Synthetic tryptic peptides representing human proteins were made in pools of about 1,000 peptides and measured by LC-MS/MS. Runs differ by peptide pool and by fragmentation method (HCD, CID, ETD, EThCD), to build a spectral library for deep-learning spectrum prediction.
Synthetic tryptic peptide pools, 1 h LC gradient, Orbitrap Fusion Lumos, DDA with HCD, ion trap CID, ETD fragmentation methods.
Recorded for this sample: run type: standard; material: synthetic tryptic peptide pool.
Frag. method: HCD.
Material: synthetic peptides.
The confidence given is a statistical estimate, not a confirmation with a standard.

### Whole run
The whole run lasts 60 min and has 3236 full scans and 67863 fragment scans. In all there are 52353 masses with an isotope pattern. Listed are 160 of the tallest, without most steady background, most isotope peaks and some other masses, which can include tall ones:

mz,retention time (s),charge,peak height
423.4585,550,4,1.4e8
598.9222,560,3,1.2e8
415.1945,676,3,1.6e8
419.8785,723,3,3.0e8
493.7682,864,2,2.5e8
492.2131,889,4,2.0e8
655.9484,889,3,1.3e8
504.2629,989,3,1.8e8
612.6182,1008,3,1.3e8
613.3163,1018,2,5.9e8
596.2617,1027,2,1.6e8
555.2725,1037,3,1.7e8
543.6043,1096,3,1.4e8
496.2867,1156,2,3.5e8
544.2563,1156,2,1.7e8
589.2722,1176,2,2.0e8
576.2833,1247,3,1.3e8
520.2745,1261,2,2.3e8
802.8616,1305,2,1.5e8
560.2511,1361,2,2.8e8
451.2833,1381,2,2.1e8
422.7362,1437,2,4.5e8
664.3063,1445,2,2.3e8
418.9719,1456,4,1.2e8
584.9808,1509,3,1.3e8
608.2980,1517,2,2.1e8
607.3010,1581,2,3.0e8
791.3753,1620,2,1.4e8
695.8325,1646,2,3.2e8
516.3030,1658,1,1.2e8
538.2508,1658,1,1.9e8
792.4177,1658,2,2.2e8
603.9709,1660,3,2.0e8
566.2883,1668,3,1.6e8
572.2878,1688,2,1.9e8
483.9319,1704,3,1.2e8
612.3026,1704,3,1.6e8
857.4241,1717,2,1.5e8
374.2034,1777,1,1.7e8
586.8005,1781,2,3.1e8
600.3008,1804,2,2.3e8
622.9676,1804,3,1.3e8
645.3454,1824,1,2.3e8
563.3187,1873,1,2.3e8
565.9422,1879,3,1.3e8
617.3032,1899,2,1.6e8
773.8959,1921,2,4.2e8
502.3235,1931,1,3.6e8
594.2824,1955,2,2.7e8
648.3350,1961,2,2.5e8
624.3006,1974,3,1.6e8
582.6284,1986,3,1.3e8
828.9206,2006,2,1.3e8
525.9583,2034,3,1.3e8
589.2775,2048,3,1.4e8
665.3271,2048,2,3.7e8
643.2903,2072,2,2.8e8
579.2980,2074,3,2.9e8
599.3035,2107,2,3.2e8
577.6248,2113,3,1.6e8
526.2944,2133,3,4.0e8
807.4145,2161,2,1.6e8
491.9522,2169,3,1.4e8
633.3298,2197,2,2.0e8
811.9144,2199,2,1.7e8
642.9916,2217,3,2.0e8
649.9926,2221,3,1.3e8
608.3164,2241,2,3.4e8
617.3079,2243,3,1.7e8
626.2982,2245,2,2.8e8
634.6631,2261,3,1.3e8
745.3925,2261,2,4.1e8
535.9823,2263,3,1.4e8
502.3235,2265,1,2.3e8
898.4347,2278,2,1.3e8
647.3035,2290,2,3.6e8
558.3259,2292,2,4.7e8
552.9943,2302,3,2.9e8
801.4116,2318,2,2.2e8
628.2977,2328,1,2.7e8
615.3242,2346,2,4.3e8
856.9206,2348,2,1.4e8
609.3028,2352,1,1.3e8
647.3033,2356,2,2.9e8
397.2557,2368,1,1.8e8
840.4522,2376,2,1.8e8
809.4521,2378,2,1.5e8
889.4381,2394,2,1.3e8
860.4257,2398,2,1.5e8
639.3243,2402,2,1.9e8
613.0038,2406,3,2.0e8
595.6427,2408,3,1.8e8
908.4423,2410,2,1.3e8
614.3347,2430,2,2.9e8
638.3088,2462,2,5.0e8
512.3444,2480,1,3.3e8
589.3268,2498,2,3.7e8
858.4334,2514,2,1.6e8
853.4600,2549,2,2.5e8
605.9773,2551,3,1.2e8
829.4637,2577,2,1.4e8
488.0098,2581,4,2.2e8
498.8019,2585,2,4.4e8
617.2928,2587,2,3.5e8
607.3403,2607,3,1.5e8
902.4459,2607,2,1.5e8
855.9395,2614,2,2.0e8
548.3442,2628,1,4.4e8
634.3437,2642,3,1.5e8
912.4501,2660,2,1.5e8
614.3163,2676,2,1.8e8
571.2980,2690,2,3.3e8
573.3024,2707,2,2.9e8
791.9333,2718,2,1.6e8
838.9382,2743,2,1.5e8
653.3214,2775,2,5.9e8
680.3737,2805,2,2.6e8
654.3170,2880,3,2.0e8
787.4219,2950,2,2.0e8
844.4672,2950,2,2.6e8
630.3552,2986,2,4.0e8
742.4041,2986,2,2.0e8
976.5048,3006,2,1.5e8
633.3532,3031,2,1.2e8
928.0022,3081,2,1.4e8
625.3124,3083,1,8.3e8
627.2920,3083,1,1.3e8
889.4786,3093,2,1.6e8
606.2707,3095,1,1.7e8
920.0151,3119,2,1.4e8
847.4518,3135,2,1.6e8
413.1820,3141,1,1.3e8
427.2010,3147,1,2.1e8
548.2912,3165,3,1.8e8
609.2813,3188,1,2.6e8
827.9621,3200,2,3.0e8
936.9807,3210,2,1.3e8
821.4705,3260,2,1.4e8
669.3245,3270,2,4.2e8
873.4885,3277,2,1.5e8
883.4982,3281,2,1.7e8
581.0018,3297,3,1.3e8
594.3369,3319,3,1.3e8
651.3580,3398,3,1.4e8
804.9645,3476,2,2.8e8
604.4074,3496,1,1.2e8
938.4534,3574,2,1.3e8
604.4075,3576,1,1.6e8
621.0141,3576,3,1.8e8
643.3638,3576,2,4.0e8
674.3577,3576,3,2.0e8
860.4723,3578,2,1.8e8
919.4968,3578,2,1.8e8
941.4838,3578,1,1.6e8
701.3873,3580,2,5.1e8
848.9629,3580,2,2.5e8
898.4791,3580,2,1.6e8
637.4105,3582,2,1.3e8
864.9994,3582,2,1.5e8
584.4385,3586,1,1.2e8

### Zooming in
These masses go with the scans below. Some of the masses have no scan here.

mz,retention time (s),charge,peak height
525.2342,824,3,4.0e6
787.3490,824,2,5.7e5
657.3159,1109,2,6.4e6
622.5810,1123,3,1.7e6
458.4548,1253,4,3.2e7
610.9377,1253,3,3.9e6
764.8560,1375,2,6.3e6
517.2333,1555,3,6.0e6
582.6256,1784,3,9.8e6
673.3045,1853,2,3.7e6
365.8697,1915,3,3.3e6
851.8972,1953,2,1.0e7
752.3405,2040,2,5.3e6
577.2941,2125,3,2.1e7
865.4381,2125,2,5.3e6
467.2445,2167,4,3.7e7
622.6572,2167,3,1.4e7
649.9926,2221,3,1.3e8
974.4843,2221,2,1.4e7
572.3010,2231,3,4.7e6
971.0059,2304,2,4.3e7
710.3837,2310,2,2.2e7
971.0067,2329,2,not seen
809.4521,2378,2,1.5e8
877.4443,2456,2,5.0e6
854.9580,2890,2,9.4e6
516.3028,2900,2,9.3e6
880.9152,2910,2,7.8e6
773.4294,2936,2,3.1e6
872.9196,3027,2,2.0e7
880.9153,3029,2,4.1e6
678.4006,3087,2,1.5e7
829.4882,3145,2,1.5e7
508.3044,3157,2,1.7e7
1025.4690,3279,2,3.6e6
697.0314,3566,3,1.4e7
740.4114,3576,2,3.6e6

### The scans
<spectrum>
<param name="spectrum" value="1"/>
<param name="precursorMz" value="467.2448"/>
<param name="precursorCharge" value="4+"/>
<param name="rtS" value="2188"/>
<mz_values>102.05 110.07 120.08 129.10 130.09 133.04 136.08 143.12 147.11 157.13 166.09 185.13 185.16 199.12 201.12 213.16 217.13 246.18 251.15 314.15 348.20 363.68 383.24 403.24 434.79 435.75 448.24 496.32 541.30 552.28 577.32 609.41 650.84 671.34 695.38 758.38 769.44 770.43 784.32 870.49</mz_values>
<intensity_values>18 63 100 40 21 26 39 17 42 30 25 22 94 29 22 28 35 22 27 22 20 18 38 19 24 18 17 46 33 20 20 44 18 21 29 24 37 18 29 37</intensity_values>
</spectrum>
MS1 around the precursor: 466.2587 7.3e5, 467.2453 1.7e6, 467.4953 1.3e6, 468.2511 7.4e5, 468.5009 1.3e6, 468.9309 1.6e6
Proposed peptide: LVDTHGPFETC(cam)LLHVK (99%)
Fragment ions: 147.11 (y1), 246.18 (y2), 383.24 (y3), 496.32 (y4), 609.41 (y5), 769.44 (y6), 870.49 (y7), 435.75 (y7^2), 650.84 (y11^2), 213.16 (b2), 129.10 (y1-18), 130.09 (y1-17), 185.16 (a2), 251.15 (int LH), 102.05 (imm. E), 110.07 (imm. H), 120.08 (imm. F), 133.04 (imm. C(cam)), 770.43 (y6 isotope)

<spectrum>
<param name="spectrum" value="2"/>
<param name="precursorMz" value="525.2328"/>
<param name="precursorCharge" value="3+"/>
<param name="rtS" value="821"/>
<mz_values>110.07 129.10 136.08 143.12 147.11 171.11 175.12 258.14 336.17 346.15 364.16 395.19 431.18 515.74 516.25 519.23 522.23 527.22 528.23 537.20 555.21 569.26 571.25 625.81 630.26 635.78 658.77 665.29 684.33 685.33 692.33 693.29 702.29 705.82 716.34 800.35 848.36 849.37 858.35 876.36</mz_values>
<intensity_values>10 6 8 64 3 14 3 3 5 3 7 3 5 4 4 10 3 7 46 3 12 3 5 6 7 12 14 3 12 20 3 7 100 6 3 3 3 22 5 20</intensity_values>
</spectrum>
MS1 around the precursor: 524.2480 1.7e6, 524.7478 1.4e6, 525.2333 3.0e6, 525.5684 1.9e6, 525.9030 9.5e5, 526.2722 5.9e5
Proposed peptide: GISGSEGHPSHPPAED (99%)
Fragment ions: 431.18 (y4), 528.23 (y5), 665.29 (y6), 849.37 (y8), 522.23 (y10^2), 630.26 (y12^2), 658.77 (y13^2), 702.29 (y14^2), 171.11 (b2), 258.14 (b3), 693.29 (y14-18^2), 143.12 (a2), 519.23 (p-18^3), 395.19 (int PPAE), 110.07 (imm. H)

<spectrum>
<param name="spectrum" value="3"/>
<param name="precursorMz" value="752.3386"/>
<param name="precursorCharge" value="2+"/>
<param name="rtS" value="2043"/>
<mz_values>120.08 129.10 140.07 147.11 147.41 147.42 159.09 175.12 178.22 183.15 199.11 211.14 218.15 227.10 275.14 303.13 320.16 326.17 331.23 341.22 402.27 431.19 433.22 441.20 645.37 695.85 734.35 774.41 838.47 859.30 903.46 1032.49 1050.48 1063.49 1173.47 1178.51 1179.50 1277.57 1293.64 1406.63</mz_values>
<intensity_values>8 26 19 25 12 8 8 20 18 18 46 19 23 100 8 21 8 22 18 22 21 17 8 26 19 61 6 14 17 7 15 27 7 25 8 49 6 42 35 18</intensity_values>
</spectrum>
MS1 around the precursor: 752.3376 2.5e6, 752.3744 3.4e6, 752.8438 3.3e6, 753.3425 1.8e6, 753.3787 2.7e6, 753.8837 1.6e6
Proposed peptide: PEVDC(cam)EEGWALAK (90%)
Fragment ions: 147.11 (y1), 218.15 (y2), 331.23 (y3), 402.27 (y4), 645.37 (y6), 774.41 (y7), 903.46 (y8), 1063.49 (y9), 1178.51 (y10), 1277.57 (y11), 1406.63 (y12), 227.10 (b2), 326.17 (b3), 441.20 (b4), 129.10 (y1-18), 199.11 (a2), 159.09 (imm. W), 1179.50 (y10 isotope)

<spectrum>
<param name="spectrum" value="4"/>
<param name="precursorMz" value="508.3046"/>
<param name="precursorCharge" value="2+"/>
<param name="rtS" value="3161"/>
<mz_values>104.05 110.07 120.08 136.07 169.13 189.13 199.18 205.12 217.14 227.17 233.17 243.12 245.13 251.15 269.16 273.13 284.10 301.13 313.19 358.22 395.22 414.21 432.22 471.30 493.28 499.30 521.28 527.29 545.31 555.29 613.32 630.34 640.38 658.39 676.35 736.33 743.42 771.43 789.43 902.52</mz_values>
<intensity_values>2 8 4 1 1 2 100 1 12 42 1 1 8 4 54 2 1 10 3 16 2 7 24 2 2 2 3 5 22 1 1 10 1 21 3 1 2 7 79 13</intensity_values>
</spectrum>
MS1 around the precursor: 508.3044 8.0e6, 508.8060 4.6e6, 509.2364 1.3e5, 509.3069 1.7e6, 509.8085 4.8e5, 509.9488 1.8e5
Proposed peptide: IIMILYHL (99%)
Fragment ions: 269.16 (y2), 432.22 (y3), 545.31 (y4), 658.39 (y5), 789.43 (y6), 395.22 (y6^2), 902.52 (y7), 227.17 (b2), 358.22 (b3), 471.30 (b4), 251.15 (y2-18), 414.21 (y3-18), 527.29 (y4-18), 199.18 (a2), 217.14 (int IM-28), 245.13 (int IM), 273.13 (int YH-28), 301.13 (int YH), 521.28 (int MILY), 104.05 (imm. M), 110.07 (imm. H), 136.07 (imm. Y)

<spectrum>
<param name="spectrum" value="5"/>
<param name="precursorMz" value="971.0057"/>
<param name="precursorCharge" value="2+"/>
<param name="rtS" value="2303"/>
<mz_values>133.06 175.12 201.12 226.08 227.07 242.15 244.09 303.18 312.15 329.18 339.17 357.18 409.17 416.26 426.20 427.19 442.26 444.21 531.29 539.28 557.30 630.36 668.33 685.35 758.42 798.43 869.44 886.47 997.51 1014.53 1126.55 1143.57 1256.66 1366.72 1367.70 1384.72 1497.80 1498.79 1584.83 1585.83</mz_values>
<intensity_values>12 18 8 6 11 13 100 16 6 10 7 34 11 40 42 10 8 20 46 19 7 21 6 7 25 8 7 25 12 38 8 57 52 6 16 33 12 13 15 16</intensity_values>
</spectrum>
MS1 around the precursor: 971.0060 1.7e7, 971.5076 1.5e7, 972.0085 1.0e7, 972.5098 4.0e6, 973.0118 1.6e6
Proposed peptide: DQLSLQLEQQQVDLQR (99%)
Fragment ions: 175.12 (y1), 303.18 (y2), 416.26 (y3), 531.29 (y4), 630.36 (y5), 758.42 (y6), 886.47 (y7), 1014.53 (y8), 1143.57 (y9), 1256.66 (y10), 1384.72 (y11), 1497.80 (y12), 1584.83 (y13), 244.09 (b2), 357.18 (b3), 444.21 (b4), 557.30 (b5), 685.35 (b6), 798.43 (b7), 869.44 (y7-17), 997.51 (y8-17), 1126.55 (y9-17), 1367.70 (y11-17), 226.08 (b2-18), 227.07 (b2-17), 339.17 (b3-18), 426.20 (b4-18), 539.28 (b5-18), 329.18 (a3), 201.12 (int LS), 242.15 (int QL), 442.26 (int QLSL), 427.19 (b4-18 isotope), 1498.79 (y12 isotope), 1585.83 (y13 isotope)

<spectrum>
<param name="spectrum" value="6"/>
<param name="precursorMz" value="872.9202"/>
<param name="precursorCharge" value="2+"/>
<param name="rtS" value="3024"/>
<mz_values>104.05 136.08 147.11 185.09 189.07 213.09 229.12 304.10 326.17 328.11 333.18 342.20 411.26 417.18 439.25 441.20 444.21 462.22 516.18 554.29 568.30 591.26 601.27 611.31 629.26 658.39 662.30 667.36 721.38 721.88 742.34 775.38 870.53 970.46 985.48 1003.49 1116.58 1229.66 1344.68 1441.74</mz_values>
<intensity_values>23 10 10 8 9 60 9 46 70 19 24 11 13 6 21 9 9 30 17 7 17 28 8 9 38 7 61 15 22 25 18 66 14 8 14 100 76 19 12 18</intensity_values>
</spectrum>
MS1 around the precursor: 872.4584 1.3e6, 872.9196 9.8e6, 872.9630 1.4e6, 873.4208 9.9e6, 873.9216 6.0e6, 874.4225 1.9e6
Proposed peptide: MGDPDLLEVLAEEGEK (99%)
Fragment ions: 147.11 (y1), 333.18 (y3), 462.22 (y4), 591.26 (y5), 662.30 (y6), 775.38 (y7), 1003.49 (y9), 1116.58 (y10), 1229.66 (y11), 1344.68 (y12), 1441.74 (y13), 721.38 (y13^2), 189.07 (b2), 304.10 (b3), 516.18 (b5), 629.26 (b6), 742.34 (b7), 970.46 (b9), 444.21 (y4-18), 985.48 (y9-18), 601.27 (a6), 185.09 (int DP-28), 213.09 (int DP), 229.12 (int DL), 326.17 (int PDL), 328.11 (int DPD), 342.20 (int DLL), 439.25 (int PDLL), 441.20 (int DPDL), 568.30 (int PDLLE), 667.36 (int PDLLEV), 104.05 (imm. M), 721.88 (y13^2 isotope)

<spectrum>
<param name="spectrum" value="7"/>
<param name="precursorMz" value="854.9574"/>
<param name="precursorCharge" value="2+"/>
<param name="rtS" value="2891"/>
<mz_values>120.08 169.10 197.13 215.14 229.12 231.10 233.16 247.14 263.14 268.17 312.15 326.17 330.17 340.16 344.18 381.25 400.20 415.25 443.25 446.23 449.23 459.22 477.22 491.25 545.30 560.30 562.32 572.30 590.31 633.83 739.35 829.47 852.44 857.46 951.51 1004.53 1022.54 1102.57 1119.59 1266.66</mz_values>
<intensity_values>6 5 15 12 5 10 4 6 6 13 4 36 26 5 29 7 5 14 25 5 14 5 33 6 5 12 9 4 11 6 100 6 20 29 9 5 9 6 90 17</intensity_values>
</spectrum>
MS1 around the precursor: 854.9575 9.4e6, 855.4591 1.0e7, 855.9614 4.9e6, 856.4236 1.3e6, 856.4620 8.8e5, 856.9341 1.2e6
Proposed peptide: ITEVFPAVIPQNHPF (99%)
Fragment ions: 263.14 (y2), 400.20 (y3), 739.35 (y6), 852.44 (y7), 951.51 (y8), 1022.54 (y9), 1119.59 (y10), 560.30 (y10^2), 1266.66 (y11), 633.83 (y11^2), 215.14 (b2), 344.18 (b3), 443.25 (b4), 1102.57 (y10-17), 197.13 (b2-18), 326.17 (b3-18), 572.30 (b5-18), 415.25 (a4), 169.10 (int PA), 229.12 (int EV), 231.10 (int TE), 247.14 (int VF), 268.17 (int PAV), 312.15 (int TEV-18), 330.17 (int TEV), 340.16 (int PQN), 381.25 (int PAVI), 477.22 (int PQNH), 120.08 (imm. F)

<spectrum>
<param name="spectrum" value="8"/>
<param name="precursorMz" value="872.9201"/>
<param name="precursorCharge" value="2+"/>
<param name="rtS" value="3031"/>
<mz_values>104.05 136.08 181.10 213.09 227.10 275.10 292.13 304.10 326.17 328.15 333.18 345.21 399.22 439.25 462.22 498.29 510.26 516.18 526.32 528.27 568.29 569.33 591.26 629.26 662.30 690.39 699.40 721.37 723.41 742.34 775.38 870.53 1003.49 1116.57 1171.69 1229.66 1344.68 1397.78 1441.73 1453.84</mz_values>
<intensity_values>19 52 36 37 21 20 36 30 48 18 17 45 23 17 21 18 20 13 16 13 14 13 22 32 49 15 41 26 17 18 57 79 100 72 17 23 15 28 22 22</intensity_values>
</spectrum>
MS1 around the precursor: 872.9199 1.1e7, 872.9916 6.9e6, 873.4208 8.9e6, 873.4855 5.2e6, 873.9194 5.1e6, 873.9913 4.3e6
The same precursor as scan 6 and at about the same time. The peaks in common include that scan's y5, y6, y7, y9, y10, y11, y12 and y13^2.
Proposed peptide: MGDPDLLEVLAEEGEK (99%)
Fragment ions: 333.18 (y3), 462.22 (y4), 591.26 (y5), 662.30 (y6), 775.38 (y7), 1003.49 (y9), 1116.57 (y10), 1229.66 (y11), 1344.68 (y12), 721.37 (y13^2), 304.10 (b3), 516.18 (b5), 629.26 (b6), 742.34 (b7), 213.09 (int DP), 326.17 (int PDL), 439.25 (int PDLL), 568.29 (int PDLLE), 104.05 (imm. M)

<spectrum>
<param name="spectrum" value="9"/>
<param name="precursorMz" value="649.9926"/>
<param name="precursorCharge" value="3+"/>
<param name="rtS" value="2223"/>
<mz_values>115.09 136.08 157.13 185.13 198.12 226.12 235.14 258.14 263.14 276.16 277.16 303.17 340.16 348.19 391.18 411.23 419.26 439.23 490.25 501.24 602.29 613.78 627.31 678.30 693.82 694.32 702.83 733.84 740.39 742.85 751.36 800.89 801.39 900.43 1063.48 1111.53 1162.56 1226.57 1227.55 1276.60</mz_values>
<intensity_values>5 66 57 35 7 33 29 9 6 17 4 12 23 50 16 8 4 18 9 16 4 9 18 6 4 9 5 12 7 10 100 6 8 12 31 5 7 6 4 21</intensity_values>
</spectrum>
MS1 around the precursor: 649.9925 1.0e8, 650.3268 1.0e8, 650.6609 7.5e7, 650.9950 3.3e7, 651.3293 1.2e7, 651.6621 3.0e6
Proposed peptide: AIYVPQNVYC(cam)IHVDEK (99%)
Fragment ions: 276.16 (y2), 391.18 (y3), 490.25 (y4), 627.31 (y5), 740.39 (y6), 900.43 (y7), 1063.48 (y8), 1162.56 (y9), 1276.60 (y10), 702.83 (y11^2), 751.36 (y12^2), 800.89 (y13^2), 185.13 (b2), 348.19 (b3), 258.14 (y2-18), 693.82 (y11-18^2), 694.32 (y11-17^2), 742.85 (y12-17^2), 157.13 (a2), 198.12 (int PQ-28), 226.12 (int PQ), 235.14 (int YV-28), 263.14 (int YV), 277.16 (int IY), 340.16 (int PQN), 439.23 (int VPQN), 602.29 (int PQNVY), 136.08 (imm. Y), 801.39 (y13^2 isotope)

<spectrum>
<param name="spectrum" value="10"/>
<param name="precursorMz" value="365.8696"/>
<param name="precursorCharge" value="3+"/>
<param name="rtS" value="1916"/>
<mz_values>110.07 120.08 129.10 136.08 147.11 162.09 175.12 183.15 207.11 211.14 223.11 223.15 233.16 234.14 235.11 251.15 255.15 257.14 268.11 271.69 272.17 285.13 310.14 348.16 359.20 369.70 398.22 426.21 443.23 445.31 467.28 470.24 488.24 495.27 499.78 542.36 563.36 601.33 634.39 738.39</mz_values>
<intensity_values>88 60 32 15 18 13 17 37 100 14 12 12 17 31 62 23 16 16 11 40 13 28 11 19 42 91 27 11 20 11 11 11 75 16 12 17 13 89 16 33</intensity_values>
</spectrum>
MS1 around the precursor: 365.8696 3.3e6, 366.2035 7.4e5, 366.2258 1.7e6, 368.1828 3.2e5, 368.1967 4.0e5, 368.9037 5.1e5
Proposed peptide: PLFHLESPR (99%)
Fragment ions: 175.12 (y1), 272.17 (y2), 359.20 (y3), 488.24 (y4), 601.33 (y5), 738.39 (y6), 369.70 (y6^2), 443.23 (y7^2), 499.78 (y8^2), 211.14 (b2), 495.27 (b4), 255.15 (y2-17), 470.24 (y4-18), 183.15 (a2), 467.28 (a4), 223.15 (int HL-28), 251.15 (int HL), 257.14 (int FH-28), 285.13 (int FH), 398.22 (int LFH), 110.07 (imm. H), 120.08 (imm. F)

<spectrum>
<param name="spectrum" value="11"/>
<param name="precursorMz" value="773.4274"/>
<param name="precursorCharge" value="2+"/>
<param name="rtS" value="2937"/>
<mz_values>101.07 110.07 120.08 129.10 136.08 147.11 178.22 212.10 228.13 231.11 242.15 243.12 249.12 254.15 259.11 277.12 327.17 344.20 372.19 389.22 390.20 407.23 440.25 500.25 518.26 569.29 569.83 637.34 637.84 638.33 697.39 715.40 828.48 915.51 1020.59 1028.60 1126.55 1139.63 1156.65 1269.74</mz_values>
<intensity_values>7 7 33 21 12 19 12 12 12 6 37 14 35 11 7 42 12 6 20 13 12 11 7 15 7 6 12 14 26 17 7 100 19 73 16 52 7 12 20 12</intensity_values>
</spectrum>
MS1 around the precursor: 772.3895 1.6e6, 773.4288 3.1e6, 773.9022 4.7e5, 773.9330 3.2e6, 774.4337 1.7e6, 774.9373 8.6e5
Proposed peptide: EFLQLSLPTQLEK (99%)
Fragment ions: 147.11 (y1), 715.40 (y6), 828.48 (y7), 915.51 (y8), 1028.60 (y9), 1156.65 (y10), 1269.74 (y11), 277.12 (b2), 390.20 (b3), 518.26 (b4), 129.10 (y1-18), 697.39 (y6-18), 569.83 (y10-18^2), 259.11 (b2-18), 372.19 (b3-18), 500.25 (b4-18), 249.12 (a2), 242.15 (int LQ), 327.17 (int PTQ), 389.22 (int FLQ), 440.25 (int LPTQ), 569.29 (int PTQLE), 101.07 (imm. Q), 120.08 (imm. F)

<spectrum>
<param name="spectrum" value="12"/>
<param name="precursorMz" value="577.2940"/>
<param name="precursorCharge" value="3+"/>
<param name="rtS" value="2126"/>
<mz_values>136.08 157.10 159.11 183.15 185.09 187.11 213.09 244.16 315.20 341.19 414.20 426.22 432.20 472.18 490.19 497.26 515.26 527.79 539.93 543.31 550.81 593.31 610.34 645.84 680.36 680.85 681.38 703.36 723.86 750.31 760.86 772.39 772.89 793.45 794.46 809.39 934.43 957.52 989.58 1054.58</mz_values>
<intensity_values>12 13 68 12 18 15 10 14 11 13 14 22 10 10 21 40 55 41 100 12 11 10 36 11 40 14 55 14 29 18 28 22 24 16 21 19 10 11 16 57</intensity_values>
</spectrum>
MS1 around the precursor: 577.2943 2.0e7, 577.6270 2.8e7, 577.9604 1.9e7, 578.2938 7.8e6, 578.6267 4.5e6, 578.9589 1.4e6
Proposed peptide: SVPSSSMPYLALAHNR (99%)
Fragment ions: 426.22 (y3), 497.26 (y4), 610.34 (y5), 681.38 (y6), 341.19 (y6^2), 794.46 (y7), 957.52 (y8), 1054.58 (y9), 527.79 (y9^2), 593.31 (y10^2), 723.86 (y13^2), 772.39 (y14^2), 515.26 (y14^3), 187.11 (b2), 159.11 (a2), 157.10 (int PS-28), 185.09 (int PS), 490.19 (int PSSSM), 136.08 (imm. Y), 772.89 (y14^2 isotope)
Likely also present: LPDDGDEPVLHLDAPK (3+, m/z 577.62): 244.16 (y2), 315.20 (y3), 543.31 (y5), 793.45 (y7), 989.58 (y9)

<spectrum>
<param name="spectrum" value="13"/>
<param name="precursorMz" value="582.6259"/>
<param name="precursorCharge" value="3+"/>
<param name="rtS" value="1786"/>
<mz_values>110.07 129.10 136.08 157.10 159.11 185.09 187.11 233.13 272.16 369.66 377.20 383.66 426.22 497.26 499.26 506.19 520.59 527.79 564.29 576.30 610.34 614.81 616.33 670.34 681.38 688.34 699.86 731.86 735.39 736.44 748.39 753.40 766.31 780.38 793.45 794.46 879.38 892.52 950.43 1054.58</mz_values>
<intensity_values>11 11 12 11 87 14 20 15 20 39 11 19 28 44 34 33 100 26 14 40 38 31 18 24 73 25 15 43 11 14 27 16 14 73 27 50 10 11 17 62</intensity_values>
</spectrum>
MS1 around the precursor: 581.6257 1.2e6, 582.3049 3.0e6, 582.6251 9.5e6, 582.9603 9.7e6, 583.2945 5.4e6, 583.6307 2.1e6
Compared with scan 12, the neutral mass is about 16.00 Da heavier. The peaks in common include scan 12's b2, y3, y4, y5, y6, y7, y9 and y9^2. Moved by the same mass, divided by the ion's charge: scan 12's y13^2 to 731.86, y14^2 to 780.38, y14^3 to 520.59.
Proposed peptide: SVPSSSM(ox)PYLALAHNR (99%)
Fragment ions: 426.22 (y3), 497.26 (y4), 610.34 (y5), 681.38 (y6), 794.46 (y7), 1054.58 (y9), 527.79 (y9^2), 688.34 (y12^2), 731.86 (y13^2), 780.38 (y14^2), 520.59 (y14^3), 187.11 (b2), 699.86 (y13-64^2), 748.39 (y14-64^2), 159.11 (a2), 157.10 (int PS-28), 185.09 (int PS), 506.19 (int PSSSM(ox)), 110.07 (imm. H), 136.08 (imm. Y)

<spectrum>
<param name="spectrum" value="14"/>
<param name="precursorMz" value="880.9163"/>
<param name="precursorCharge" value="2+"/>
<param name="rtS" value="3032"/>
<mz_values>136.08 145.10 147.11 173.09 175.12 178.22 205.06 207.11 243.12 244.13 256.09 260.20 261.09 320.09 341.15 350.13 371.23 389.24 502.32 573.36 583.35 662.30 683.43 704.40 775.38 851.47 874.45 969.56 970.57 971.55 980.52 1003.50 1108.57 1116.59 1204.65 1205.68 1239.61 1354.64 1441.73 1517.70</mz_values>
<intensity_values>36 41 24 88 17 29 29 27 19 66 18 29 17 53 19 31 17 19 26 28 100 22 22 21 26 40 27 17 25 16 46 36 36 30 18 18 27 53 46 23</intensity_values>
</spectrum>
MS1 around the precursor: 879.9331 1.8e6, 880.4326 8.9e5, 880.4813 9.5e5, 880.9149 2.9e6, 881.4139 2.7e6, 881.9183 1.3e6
Compared with scan 6, the neutral mass is about 15.99 Da heavier. The peaks in common include scan 6's y1, y6, y7, y9, y10 and y13. Shifted by that mass: scan 6's b2 to 205.06, b3 to 320.09.
Proposed peptide: M(ox)GDPDLLEVLAEEGEK (99%)
Fragment ions: 147.11 (y1), 662.30 (y6), 775.38 (y7), 874.45 (y8), 1003.50 (y9), 1116.59 (y10), 1441.73 (y13), 205.06 (b2), 320.09 (b3), 256.09 (b3-64)

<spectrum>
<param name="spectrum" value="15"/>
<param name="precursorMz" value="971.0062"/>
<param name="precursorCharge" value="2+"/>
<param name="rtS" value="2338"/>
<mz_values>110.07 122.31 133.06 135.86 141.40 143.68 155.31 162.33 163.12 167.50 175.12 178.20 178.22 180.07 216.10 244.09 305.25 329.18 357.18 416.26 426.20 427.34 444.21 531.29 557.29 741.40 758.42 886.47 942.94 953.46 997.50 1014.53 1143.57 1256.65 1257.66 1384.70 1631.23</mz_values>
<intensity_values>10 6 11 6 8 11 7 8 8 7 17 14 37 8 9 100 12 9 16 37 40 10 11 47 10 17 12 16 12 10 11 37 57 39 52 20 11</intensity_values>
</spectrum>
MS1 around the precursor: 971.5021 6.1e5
The same precursor as scan 5. Recurring here: that scan's y3, y4, y6, y7, y8, y9, y10 and y11.
Proposed peptide: DQLSLQLEQQQVDLQR (99%)
Fragment ions: 175.12 (y1), 416.26 (y3), 531.29 (y4), 758.42 (y6), 886.47 (y7), 1014.53 (y8), 1143.57 (y9), 1256.65 (y10), 1384.70 (y11), 244.09 (b2), 357.18 (b3), 444.21 (b4), 557.29 (b5), 741.40 (y6-17), 997.50 (y8-17), 426.20 (b4-18), 216.10 (a2), 329.18 (a3), 1257.66 (y10 isotope)

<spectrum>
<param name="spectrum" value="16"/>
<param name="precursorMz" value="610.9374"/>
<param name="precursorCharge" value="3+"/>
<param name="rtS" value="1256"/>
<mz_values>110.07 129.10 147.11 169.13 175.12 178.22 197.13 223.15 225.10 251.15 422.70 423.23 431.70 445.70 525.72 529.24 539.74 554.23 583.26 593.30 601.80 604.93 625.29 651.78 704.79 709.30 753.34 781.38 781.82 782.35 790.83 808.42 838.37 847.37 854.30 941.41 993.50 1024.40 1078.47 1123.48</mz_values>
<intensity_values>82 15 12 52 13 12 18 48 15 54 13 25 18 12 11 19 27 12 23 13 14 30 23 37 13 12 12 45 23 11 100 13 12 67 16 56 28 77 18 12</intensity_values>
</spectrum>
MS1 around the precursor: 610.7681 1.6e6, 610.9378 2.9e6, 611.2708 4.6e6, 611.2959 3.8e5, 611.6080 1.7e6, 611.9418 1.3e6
Proposed peptide: HLYDHSHC(cam)GVSDFTR (99%)
Fragment ions: 175.12 (y1), 423.23 (y3), 625.29 (y5), 781.38 (y7), 941.41 (y8), 1078.47 (y9), 539.74 (y9^2), 583.26 (y10^2), 651.78 (y11^2), 709.30 (y12^2), 790.83 (y13^2), 847.37 (y14^2), 251.15 (b2), 529.24 (b4), 753.34 (b6), 445.70 (b7^2), 525.72 (b8^2), 554.23 (b9^2), 704.79 (b12^2), 781.82 (y13-18^2), 838.37 (y14-18^2), 223.15 (a2), 604.93 (p-18^3), 225.10 (int HS), 110.07 (imm. H)

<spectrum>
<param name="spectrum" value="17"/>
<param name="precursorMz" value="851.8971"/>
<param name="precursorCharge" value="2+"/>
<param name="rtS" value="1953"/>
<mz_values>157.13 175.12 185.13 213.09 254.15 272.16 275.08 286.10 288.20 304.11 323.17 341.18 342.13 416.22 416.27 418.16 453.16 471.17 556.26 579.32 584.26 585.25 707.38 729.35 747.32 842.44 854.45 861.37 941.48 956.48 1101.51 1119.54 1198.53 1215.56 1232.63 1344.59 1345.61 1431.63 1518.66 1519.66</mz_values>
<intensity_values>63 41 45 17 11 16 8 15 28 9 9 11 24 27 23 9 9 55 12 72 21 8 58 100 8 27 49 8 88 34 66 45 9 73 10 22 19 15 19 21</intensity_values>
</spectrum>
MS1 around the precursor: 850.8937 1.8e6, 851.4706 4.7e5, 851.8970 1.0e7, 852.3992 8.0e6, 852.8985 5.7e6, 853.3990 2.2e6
Proposed peptide: ALSSENC(cam)SFQYQLR (99%)
Fragment ions: 175.12 (y1), 288.20 (y2), 579.32 (y4), 707.38 (y5), 854.45 (y6), 941.48 (y7), 1101.51 (y8), 1215.56 (y9), 1431.63 (y11), 1518.66 (y12), 185.13 (b2), 272.16 (b3), 1198.53 (y9-17), 254.15 (b3-18), 341.18 (b4-18), 585.25 (b6-17), 157.13 (a2), 275.08 (int NC(cam)), 286.10 (int SSE-18), 304.11 (int SSE), 418.16 (int SSEN), 1519.66 (y12 isotope)

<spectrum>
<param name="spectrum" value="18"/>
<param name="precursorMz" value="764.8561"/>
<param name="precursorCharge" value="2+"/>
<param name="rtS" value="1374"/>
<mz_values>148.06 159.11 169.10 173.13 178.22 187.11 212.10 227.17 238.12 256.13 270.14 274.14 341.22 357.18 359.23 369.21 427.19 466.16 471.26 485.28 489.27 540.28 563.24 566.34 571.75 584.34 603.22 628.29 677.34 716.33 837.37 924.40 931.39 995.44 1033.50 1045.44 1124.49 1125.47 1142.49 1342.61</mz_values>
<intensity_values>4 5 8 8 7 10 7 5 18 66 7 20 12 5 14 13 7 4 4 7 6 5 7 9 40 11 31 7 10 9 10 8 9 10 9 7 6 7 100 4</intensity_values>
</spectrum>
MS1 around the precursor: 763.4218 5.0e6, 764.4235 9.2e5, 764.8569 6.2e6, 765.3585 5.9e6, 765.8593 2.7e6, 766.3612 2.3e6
Proposed peptide: VSSLPNSQIHC(cam)SAE (99%)
Fragment ions: 148.06 (y1), 466.16 (y4), 603.22 (y5), 931.39 (y8), 1045.44 (y9), 1142.49 (y10), 571.75 (y10^2), 628.29 (y11^2), 1342.61 (y12), 187.11 (b2), 274.14 (b3), 1124.49 (y10-18), 1125.47 (y10-17), 563.24 (y10-17^2), 169.10 (b2-18), 256.13 (b3-18), 369.21 (b4-18), 159.11 (a2), 212.10 (int PN), 427.19 (int PNSQ), 540.28 (int PNSQI), 677.34 (int PNSQIH)

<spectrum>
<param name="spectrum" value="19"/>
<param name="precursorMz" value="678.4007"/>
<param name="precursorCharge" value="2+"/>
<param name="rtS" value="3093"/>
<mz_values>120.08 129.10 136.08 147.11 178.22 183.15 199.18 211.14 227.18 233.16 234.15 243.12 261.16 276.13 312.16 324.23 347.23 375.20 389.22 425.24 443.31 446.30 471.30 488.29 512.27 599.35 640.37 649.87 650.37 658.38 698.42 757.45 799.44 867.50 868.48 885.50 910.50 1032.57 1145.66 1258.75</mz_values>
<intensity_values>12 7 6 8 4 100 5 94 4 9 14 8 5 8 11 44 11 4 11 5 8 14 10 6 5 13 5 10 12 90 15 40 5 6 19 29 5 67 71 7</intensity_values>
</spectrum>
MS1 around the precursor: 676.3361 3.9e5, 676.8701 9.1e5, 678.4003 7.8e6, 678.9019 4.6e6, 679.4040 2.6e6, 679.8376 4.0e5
Proposed peptide: PILFQVPDVLSK (99%)
Fragment ions: 147.11 (y1), 234.15 (y2), 347.23 (y3), 446.30 (y4), 658.38 (y6), 757.45 (y7), 885.50 (y8), 1032.57 (y9), 1145.66 (y10), 1258.75 (y11), 211.14 (b2), 324.23 (b3), 471.30 (b4), 599.35 (b5), 698.42 (b6), 910.50 (b8), 129.10 (y1-18), 640.37 (y6-18), 867.50 (y8-18), 868.48 (y8-17), 183.15 (a2), 443.31 (a4), 199.18 (int IL-28), 227.18 (int IL), 233.16 (int LF-28), 261.16 (int LF), 276.13 (int FQ), 312.16 (int VPD), 375.20 (int FQV), 389.22 (int LFQ), 425.24 (int PDVL), 488.29 (int LFQV), 512.27 (int PDVLS), 120.08 (imm. F)

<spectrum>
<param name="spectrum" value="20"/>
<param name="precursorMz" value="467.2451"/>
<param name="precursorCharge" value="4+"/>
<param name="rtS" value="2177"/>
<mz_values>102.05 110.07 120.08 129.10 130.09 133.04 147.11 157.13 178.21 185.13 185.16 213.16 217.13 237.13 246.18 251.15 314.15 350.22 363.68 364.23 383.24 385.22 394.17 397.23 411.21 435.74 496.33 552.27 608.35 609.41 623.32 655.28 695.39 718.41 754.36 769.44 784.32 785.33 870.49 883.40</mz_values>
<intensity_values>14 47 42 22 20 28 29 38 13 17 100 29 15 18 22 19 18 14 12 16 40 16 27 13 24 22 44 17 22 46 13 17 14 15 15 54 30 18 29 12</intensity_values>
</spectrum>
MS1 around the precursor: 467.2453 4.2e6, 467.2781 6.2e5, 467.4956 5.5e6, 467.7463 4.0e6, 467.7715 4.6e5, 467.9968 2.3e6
Same precursor as scan 1 and at about the same time. The peaks in common include that scan's y1, y2, y3, y4, y5, y6, y7 and y7^2.
Proposed peptide: LVDTHGPFETC(cam)LLHVK (99%)
Fragment ions: 147.11 (y1), 246.18 (y2), 383.24 (y3), 496.33 (y4), 609.41 (y5), 769.44 (y6), 385.22 (y6^2), 870.49 (y7), 435.74 (y7^2), 213.16 (b2), 623.32 (b6), 129.10 (y1-18), 130.09 (y1-17), 185.16 (a2), 237.13 (int HV), 251.15 (int LH), 350.22 (int LHV), 364.23 (int LLH), 102.05 (imm. E), 110.07 (imm. H), 120.08 (imm. F), 133.04 (imm. C(cam))

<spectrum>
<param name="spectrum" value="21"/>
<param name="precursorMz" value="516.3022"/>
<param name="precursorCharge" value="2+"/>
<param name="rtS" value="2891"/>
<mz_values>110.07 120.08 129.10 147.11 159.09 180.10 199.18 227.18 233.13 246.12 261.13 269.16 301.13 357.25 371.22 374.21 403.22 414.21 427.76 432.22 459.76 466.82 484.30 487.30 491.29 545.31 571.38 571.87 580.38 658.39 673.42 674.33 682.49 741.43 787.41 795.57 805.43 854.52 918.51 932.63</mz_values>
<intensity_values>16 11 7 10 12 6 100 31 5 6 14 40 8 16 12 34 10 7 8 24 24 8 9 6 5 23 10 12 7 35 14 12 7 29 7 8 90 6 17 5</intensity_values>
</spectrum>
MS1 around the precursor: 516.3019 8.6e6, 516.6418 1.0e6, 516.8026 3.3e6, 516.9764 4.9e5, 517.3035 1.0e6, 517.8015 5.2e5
Relative to scan 4, the neutral mass is about 16.00 Da heavier. The peaks in common include scan 4's b2, y2, y3, y4 and y5. Moved by the same mass, divided by the ion's charge: that scan's b3 to 374.21, b4 to 487.30, y6 to 805.43, y6^2 to 403.22, y7 to 918.51.
Proposed peptide: IIM(ox)ILYHL (99%)
Fragment ions: 269.16 (y2), 432.22 (y3), 545.31 (y4), 658.39 (y5), 805.43 (y6), 403.22 (y6^2), 918.51 (y7), 459.76 (y7^2), 227.18 (b2), 374.21 (b3), 487.30 (b4), 414.21 (y3-18), 741.43 (y6-64), 371.22 (y6-64^2), 854.52 (y7-64), 427.76 (y7-64^2), 199.18 (a2), 484.30 (p-64^2), 233.13 (int IM(ox)-28), 261.13 (int IM(ox)), 301.13 (int YH), 110.07 (imm. H)

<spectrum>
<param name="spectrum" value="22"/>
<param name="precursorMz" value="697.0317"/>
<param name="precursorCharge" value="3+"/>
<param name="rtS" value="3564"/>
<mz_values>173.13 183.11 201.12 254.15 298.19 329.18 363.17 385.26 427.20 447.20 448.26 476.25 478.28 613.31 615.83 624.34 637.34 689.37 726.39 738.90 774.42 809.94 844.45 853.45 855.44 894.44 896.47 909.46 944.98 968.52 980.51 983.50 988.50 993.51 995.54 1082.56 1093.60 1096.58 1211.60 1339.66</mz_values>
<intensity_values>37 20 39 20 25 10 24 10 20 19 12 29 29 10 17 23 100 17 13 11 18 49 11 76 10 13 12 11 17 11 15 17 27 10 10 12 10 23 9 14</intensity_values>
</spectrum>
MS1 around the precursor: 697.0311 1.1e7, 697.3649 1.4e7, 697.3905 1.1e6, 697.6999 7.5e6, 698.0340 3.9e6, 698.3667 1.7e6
Proposed peptide: not identified

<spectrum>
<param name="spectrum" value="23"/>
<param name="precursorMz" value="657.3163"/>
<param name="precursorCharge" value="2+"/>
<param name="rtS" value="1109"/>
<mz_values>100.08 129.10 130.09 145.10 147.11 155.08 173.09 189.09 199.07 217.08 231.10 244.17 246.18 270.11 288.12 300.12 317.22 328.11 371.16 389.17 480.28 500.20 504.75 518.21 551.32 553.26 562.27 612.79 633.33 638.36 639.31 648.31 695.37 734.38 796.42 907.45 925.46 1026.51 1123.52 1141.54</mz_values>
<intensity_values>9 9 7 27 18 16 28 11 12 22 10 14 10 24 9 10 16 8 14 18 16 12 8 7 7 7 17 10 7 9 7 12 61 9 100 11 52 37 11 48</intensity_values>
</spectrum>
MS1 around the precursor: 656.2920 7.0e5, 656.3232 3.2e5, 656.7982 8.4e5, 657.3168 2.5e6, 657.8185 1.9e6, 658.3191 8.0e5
Proposed peptide: ATDTETGSAYAVK (99%)
Fragment ions: 147.11 (y1), 246.18 (y2), 317.22 (y3), 480.28 (y4), 551.32 (y5), 695.37 (y7), 796.42 (y8), 925.46 (y9), 1026.51 (y10), 1141.54 (y11), 173.09 (b2), 288.12 (b3), 389.17 (b4), 518.21 (b5), 129.10 (y1-18), 130.09 (y1-17), 907.45 (y9-18), 504.75 (y10-18^2), 1123.52 (y11-18), 562.27 (y11-18^2), 612.79 (y12-18^2), 155.08 (b2-18), 270.11 (b3-18), 371.16 (b4-18), 500.20 (b5-18), 145.10 (a2), 648.31 (p-18^2), 189.09 (int TD-28), 199.07 (int TD-18), 217.08 (int TD), 231.10 (int TE)

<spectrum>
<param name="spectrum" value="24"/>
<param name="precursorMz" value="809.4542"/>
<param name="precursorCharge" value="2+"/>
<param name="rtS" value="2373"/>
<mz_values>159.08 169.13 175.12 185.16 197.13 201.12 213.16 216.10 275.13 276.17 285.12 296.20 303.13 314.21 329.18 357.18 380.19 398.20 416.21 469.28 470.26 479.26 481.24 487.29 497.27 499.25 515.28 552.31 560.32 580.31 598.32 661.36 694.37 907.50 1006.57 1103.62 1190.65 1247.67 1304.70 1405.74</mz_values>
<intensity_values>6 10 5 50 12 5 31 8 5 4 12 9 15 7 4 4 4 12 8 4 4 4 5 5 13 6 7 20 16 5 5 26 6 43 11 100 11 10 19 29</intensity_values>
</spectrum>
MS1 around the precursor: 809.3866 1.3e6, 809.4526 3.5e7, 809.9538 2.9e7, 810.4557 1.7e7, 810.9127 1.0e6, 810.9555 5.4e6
Proposed peptide: LVTGGSPVVFTGNLTR (99%)
Fragment ions: 175.12 (y1), 276.17 (y2), 560.32 (y5), 661.36 (y6), 907.50 (y8), 1006.57 (y9), 1103.62 (y10), 552.31 (y10^2), 1190.65 (y11), 1247.67 (y12), 1304.70 (y13), 1405.74 (y14), 213.16 (b2), 314.21 (b3), 515.28 (b6), 694.37 (y14-18^2), 296.20 (b3-18), 497.27 (b6-18), 185.16 (a2), 487.29 (a6), 159.08 (int TG), 169.13 (int PV-28), 197.13 (int PV), 201.12 (int VT), 216.10 (int TGG), 303.13 (int TGGS), 329.18 (int NLT)

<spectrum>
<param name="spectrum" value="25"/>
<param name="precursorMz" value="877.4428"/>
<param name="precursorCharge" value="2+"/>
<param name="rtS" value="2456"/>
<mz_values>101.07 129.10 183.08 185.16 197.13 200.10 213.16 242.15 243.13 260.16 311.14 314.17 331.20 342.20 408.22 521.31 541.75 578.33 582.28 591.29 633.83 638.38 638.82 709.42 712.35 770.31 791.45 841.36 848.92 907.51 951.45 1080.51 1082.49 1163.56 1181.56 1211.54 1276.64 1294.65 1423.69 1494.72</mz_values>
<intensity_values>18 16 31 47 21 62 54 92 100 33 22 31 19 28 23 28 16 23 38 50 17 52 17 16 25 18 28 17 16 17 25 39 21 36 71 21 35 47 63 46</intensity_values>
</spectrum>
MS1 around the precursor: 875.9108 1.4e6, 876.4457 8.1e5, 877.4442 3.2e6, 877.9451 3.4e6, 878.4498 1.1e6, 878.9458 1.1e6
Proposed peptide: VLELQAHC(cam)ETLEAQL (99%)
Fragment ions: 260.16 (y2), 331.20 (y3), 213.16 (b2), 342.20 (b3), 1080.51 (b9), 1181.56 (b10), 591.29 (b10^2), 1294.65 (b11), 1423.69 (b12), 712.35 (b12^2), 1494.72 (b13), 242.15 (y2-18), 243.13 (y2-17), 314.17 (y3-17), 1082.49 (y9-18), 541.75 (y9-18^2), 1163.56 (b10-18), 582.28 (b10-18^2), 1276.64 (b11-18), 638.82 (b11-18^2), 185.16 (a2), 200.10 (int QA), 101.07 (imm. Q)

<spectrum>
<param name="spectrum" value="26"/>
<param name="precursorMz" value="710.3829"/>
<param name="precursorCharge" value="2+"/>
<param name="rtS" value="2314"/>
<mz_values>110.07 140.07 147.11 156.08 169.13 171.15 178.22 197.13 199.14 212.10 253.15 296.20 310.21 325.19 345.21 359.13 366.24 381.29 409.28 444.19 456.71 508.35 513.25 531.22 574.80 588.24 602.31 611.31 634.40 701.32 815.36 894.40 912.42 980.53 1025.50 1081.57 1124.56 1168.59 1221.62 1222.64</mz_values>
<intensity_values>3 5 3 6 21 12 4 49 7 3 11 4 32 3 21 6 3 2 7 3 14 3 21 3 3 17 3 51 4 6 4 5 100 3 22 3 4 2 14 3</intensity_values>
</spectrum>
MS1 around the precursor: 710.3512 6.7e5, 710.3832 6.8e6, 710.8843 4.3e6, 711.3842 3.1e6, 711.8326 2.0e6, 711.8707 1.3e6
Proposed peptide: VVPVLPNIGSGGSSH (99%)
Fragment ions: 156.08 (y1), 444.19 (y5), 531.22 (y6), 588.24 (y7), 701.32 (y8), 815.36 (y9), 912.42 (y10), 456.71 (y10^2), 1025.50 (y11), 513.25 (y11^2), 1124.56 (y12), 1221.62 (y13), 611.31 (y13^2), 199.14 (b2), 296.20 (b3), 508.35 (b5), 894.40 (y10-18), 602.31 (y13-18^2), 171.15 (a2), 169.13 (int VP-28), 197.13 (int VP), 212.10 (int PN), 310.21 (int PVL), 325.19 (int LPN), 409.28 (int VPVL), 634.40 (int PVLPNI), 110.07 (imm. H), 1222.64 (y13 isotope)

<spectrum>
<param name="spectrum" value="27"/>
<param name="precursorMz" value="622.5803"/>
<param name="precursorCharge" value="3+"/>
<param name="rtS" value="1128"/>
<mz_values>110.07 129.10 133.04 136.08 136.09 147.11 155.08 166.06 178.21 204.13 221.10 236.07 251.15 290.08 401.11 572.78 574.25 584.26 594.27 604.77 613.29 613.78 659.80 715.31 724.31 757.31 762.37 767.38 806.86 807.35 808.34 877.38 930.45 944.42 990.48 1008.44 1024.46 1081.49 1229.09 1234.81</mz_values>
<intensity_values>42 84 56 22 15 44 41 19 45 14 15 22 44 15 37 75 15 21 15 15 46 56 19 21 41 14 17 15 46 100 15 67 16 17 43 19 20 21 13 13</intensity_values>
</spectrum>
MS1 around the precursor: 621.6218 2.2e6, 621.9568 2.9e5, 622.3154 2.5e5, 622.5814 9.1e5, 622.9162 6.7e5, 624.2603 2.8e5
Proposed peptide: unassigned

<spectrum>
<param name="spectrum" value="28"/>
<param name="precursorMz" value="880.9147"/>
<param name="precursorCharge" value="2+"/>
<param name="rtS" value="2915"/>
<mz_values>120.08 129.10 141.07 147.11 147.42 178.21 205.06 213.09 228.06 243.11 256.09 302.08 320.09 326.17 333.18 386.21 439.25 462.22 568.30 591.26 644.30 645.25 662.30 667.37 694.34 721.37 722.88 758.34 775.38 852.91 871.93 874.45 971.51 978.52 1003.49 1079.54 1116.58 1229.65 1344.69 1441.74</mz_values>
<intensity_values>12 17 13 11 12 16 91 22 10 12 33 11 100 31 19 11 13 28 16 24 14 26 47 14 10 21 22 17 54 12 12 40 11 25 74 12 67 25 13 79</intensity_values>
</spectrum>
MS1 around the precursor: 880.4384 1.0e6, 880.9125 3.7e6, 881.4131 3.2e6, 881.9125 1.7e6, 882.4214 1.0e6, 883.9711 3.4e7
The same precursor as scan 14, but 2 min earlier. Shared peaks include scan 14's b3, y1, y6, y7, y8, y9, y10 and y13.
Proposed peptide: M(ox)GDPDLLEVLAEEGEK (99%)
Fragment ions: 147.11 (y1), 333.18 (y3), 462.22 (y4), 591.26 (y5), 662.30 (y6), 775.38 (y7), 874.45 (y8), 1003.49 (y9), 1116.58 (y10), 1344.69 (y12), 1441.74 (y13), 721.37 (y13^2), 205.06 (b2), 320.09 (b3), 645.25 (b6), 758.34 (b7), 129.10 (y1-18), 141.07 (b2-64), 256.09 (b3-64), 302.08 (b3-18), 694.34 (b7-64), 213.09 (int DP), 326.17 (int PDL), 439.25 (int PDLL), 568.30 (int PDLLE), 667.37 (int PDLLEV)

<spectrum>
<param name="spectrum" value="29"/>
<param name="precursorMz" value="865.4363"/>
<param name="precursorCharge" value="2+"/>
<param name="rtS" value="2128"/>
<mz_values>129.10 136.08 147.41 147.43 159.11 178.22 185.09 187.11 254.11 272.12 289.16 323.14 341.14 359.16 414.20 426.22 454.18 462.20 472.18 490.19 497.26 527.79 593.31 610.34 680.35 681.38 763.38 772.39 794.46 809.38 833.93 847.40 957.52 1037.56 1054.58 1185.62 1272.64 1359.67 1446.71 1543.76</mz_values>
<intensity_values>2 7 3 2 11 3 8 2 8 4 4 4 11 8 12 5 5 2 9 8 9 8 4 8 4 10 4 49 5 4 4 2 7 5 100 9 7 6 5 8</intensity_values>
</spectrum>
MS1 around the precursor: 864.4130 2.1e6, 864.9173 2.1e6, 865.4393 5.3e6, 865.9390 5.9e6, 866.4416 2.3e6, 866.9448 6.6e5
The same neutral mass as scan 12, at another charge and at about the same time. Shared peaks include that scan's y5, y6, y7, y8, y9, y9^2, y10^2 and y14^2.
Proposed peptide: SVPSSSMPYLALAHNR (99%)
Fragment ions: 289.16 (y2), 426.22 (y3), 497.26 (y4), 610.34 (y5), 681.38 (y6), 794.46 (y7), 957.52 (y8), 1054.58 (y9), 527.79 (y9^2), 1185.62 (y10), 593.31 (y10^2), 1272.64 (y11), 1359.67 (y12), 680.35 (y12^2), 1446.71 (y13), 1543.76 (y14), 772.39 (y14^2), 187.11 (b2), 1037.56 (y9-17), 763.38 (y14-18^2), 159.11 (a2), 185.09 (int PS), 254.11 (int PSS-18), 272.12 (int PSS), 359.16 (int PSSS), 490.19 (int PSSSM), 136.08 (imm. Y)

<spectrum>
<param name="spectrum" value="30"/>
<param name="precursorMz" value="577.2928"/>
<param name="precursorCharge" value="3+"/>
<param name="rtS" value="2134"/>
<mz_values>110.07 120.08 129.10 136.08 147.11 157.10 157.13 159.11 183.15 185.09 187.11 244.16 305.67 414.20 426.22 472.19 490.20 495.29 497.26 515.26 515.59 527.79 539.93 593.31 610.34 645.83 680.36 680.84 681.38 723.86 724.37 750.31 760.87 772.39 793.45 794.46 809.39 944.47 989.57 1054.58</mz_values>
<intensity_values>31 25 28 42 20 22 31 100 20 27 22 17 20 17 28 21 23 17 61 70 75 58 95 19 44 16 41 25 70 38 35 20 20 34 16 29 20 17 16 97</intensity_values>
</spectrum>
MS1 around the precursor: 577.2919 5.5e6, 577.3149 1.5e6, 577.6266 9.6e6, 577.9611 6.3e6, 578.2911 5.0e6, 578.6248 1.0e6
Same neutral mass as scan 29, in a different charge state and at about the same time. Recurring here: scan 29's y4, y5, y6, y7, y9, y9^2, y10^2 and y14^2.
Proposed peptide: SVPSSSMPYLALAHNR (99%)
Fragment ions: 426.22 (y3), 497.26 (y4), 610.34 (y5), 305.67 (y5^2), 681.38 (y6), 794.46 (y7), 1054.58 (y9), 527.79 (y9^2), 593.31 (y10^2), 723.86 (y13^2), 772.39 (y14^2), 515.26 (y14^3), 187.11 (b2), 159.11 (a2), 157.10 (int PS-28), 185.09 (int PS), 490.20 (int PSSSM), 110.07 (imm. H), 136.08 (imm. Y), 515.59 (y14^3 isotope), 724.37 (y13^2 isotope)

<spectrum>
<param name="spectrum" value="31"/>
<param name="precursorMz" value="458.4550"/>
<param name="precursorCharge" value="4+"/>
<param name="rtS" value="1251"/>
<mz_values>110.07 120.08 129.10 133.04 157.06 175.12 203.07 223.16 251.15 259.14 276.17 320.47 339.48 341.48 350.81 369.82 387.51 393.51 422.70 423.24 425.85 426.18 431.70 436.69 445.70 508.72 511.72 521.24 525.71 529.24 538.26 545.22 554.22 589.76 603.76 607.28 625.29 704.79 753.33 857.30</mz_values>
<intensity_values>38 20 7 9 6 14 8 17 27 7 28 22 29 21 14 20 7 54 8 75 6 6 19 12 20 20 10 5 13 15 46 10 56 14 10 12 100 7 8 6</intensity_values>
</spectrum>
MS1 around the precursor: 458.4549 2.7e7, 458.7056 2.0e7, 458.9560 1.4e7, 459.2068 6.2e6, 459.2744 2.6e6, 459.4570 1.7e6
Same neutral mass as scan 16, in a different charge state and at about the same time. The peaks in common include scan 16's b6, b7^2, b8^2, b9^2, b12^2, y1, y3 and y5.
Proposed peptide: HLYDHSHC(cam)GVSDFTR (99%)
Fragment ions: 175.12 (y1), 276.17 (y2), 423.24 (y3), 538.26 (y4), 625.29 (y5), 251.15 (b2), 529.24 (b4), 753.33 (b6), 445.70 (b7^2), 525.71 (b8^2), 350.81 (b8^3), 554.22 (b9^2), 369.82 (b9^3), 603.76 (b10^2), 704.79 (b12^2), 259.14 (y2-17), 521.24 (y4-17), 607.28 (y5-18), 436.69 (b7-18^2), 545.22 (b9-18^2), 223.16 (a2), 203.07 (int SD), 110.07 (imm. H), 120.08 (imm. F), 133.04 (imm. C(cam))

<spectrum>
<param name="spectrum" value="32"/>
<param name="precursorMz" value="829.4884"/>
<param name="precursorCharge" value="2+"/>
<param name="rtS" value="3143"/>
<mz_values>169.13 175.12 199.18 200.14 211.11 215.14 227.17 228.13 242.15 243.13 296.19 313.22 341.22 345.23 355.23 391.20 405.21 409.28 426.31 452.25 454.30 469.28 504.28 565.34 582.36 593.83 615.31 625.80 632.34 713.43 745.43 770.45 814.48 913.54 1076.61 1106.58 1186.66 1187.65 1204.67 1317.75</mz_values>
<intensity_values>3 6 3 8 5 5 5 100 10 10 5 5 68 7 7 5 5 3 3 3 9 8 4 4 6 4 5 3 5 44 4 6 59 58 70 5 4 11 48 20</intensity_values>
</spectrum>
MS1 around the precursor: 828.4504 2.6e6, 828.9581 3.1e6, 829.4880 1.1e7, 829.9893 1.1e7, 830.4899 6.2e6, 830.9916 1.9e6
Proposed peptide: INILQYVTPTAVGIR (99%)
Fragment ions: 175.12 (y1), 345.23 (y3), 713.43 (y7), 814.48 (y8), 913.54 (y9), 1076.61 (y10), 1204.67 (y11), 1317.75 (y12), 228.13 (b2), 341.22 (b3), 454.30 (b4), 582.36 (b5), 745.43 (b6), 1186.66 (y11-18), 1187.65 (y11-17), 593.83 (y11-18^2), 211.11 (b2-17), 565.34 (b5-17), 200.14 (a2), 313.22 (a3), 426.31 (a4), 199.18 (int IL-28), 227.17 (int IL), 242.15 (int LQ), 355.23 (int ILQ), 391.20 (int QYV), 405.21 (int LQY), 469.28 (int NILQ), 504.28 (int LQYV)

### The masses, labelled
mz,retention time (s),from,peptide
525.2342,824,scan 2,GISGSEGHPSHPPAED
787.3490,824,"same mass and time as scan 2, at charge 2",GISGSEGHPSHPPAED
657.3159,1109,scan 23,ATDTETGSAYAVK
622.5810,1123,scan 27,no label
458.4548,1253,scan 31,HLYDHSHC(cam)GVSDFTR
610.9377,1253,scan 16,HLYDHSHC(cam)GVSDFTR
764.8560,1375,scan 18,VSSLPNSQIHC(cam)SAE
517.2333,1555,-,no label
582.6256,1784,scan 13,SVPSSSM(ox)PYLALAHNR
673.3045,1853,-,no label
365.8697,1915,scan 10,PLFHLESPR
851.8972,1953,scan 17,ALSSENC(cam)SFQYQLR
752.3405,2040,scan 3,PEVDC(cam)EEGWALAK
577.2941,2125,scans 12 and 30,SVPSSSMPYLALAHNR
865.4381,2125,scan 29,SVPSSSMPYLALAHNR
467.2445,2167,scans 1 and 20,LVDTHGPFETC(cam)LLHVK
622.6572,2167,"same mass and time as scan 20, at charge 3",LVDTHGPFETC(cam)LLHVK
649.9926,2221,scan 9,AIYVPQNVYC(cam)IHVDEK
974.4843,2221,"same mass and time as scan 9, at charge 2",AIYVPQNVYC(cam)IHVDEK
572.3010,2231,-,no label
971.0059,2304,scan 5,DQLSLQLEQQQVDLQR
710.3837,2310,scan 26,VVPVLPNIGSGGSSH
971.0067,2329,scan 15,DQLSLQLEQQQVDLQR
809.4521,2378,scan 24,LVTGGSPVVFTGNLTR
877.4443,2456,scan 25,VLELQAHC(cam)ETLEAQL
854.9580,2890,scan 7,ITEVFPAVIPQNHPF
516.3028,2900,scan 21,IIM(ox)ILYHL
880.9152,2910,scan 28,M(ox)GDPDLLEVLAEEGEK
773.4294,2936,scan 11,EFLQLSLPTQLEK
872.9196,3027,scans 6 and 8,MGDPDLLEVLAEEGEK
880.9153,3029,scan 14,M(ox)GDPDLLEVLAEEGEK
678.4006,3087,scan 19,PILFQVPDVLSK
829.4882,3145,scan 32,INILQYVTPTAVGIR
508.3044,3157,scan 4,IIMILYHL
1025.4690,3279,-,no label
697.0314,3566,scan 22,no label
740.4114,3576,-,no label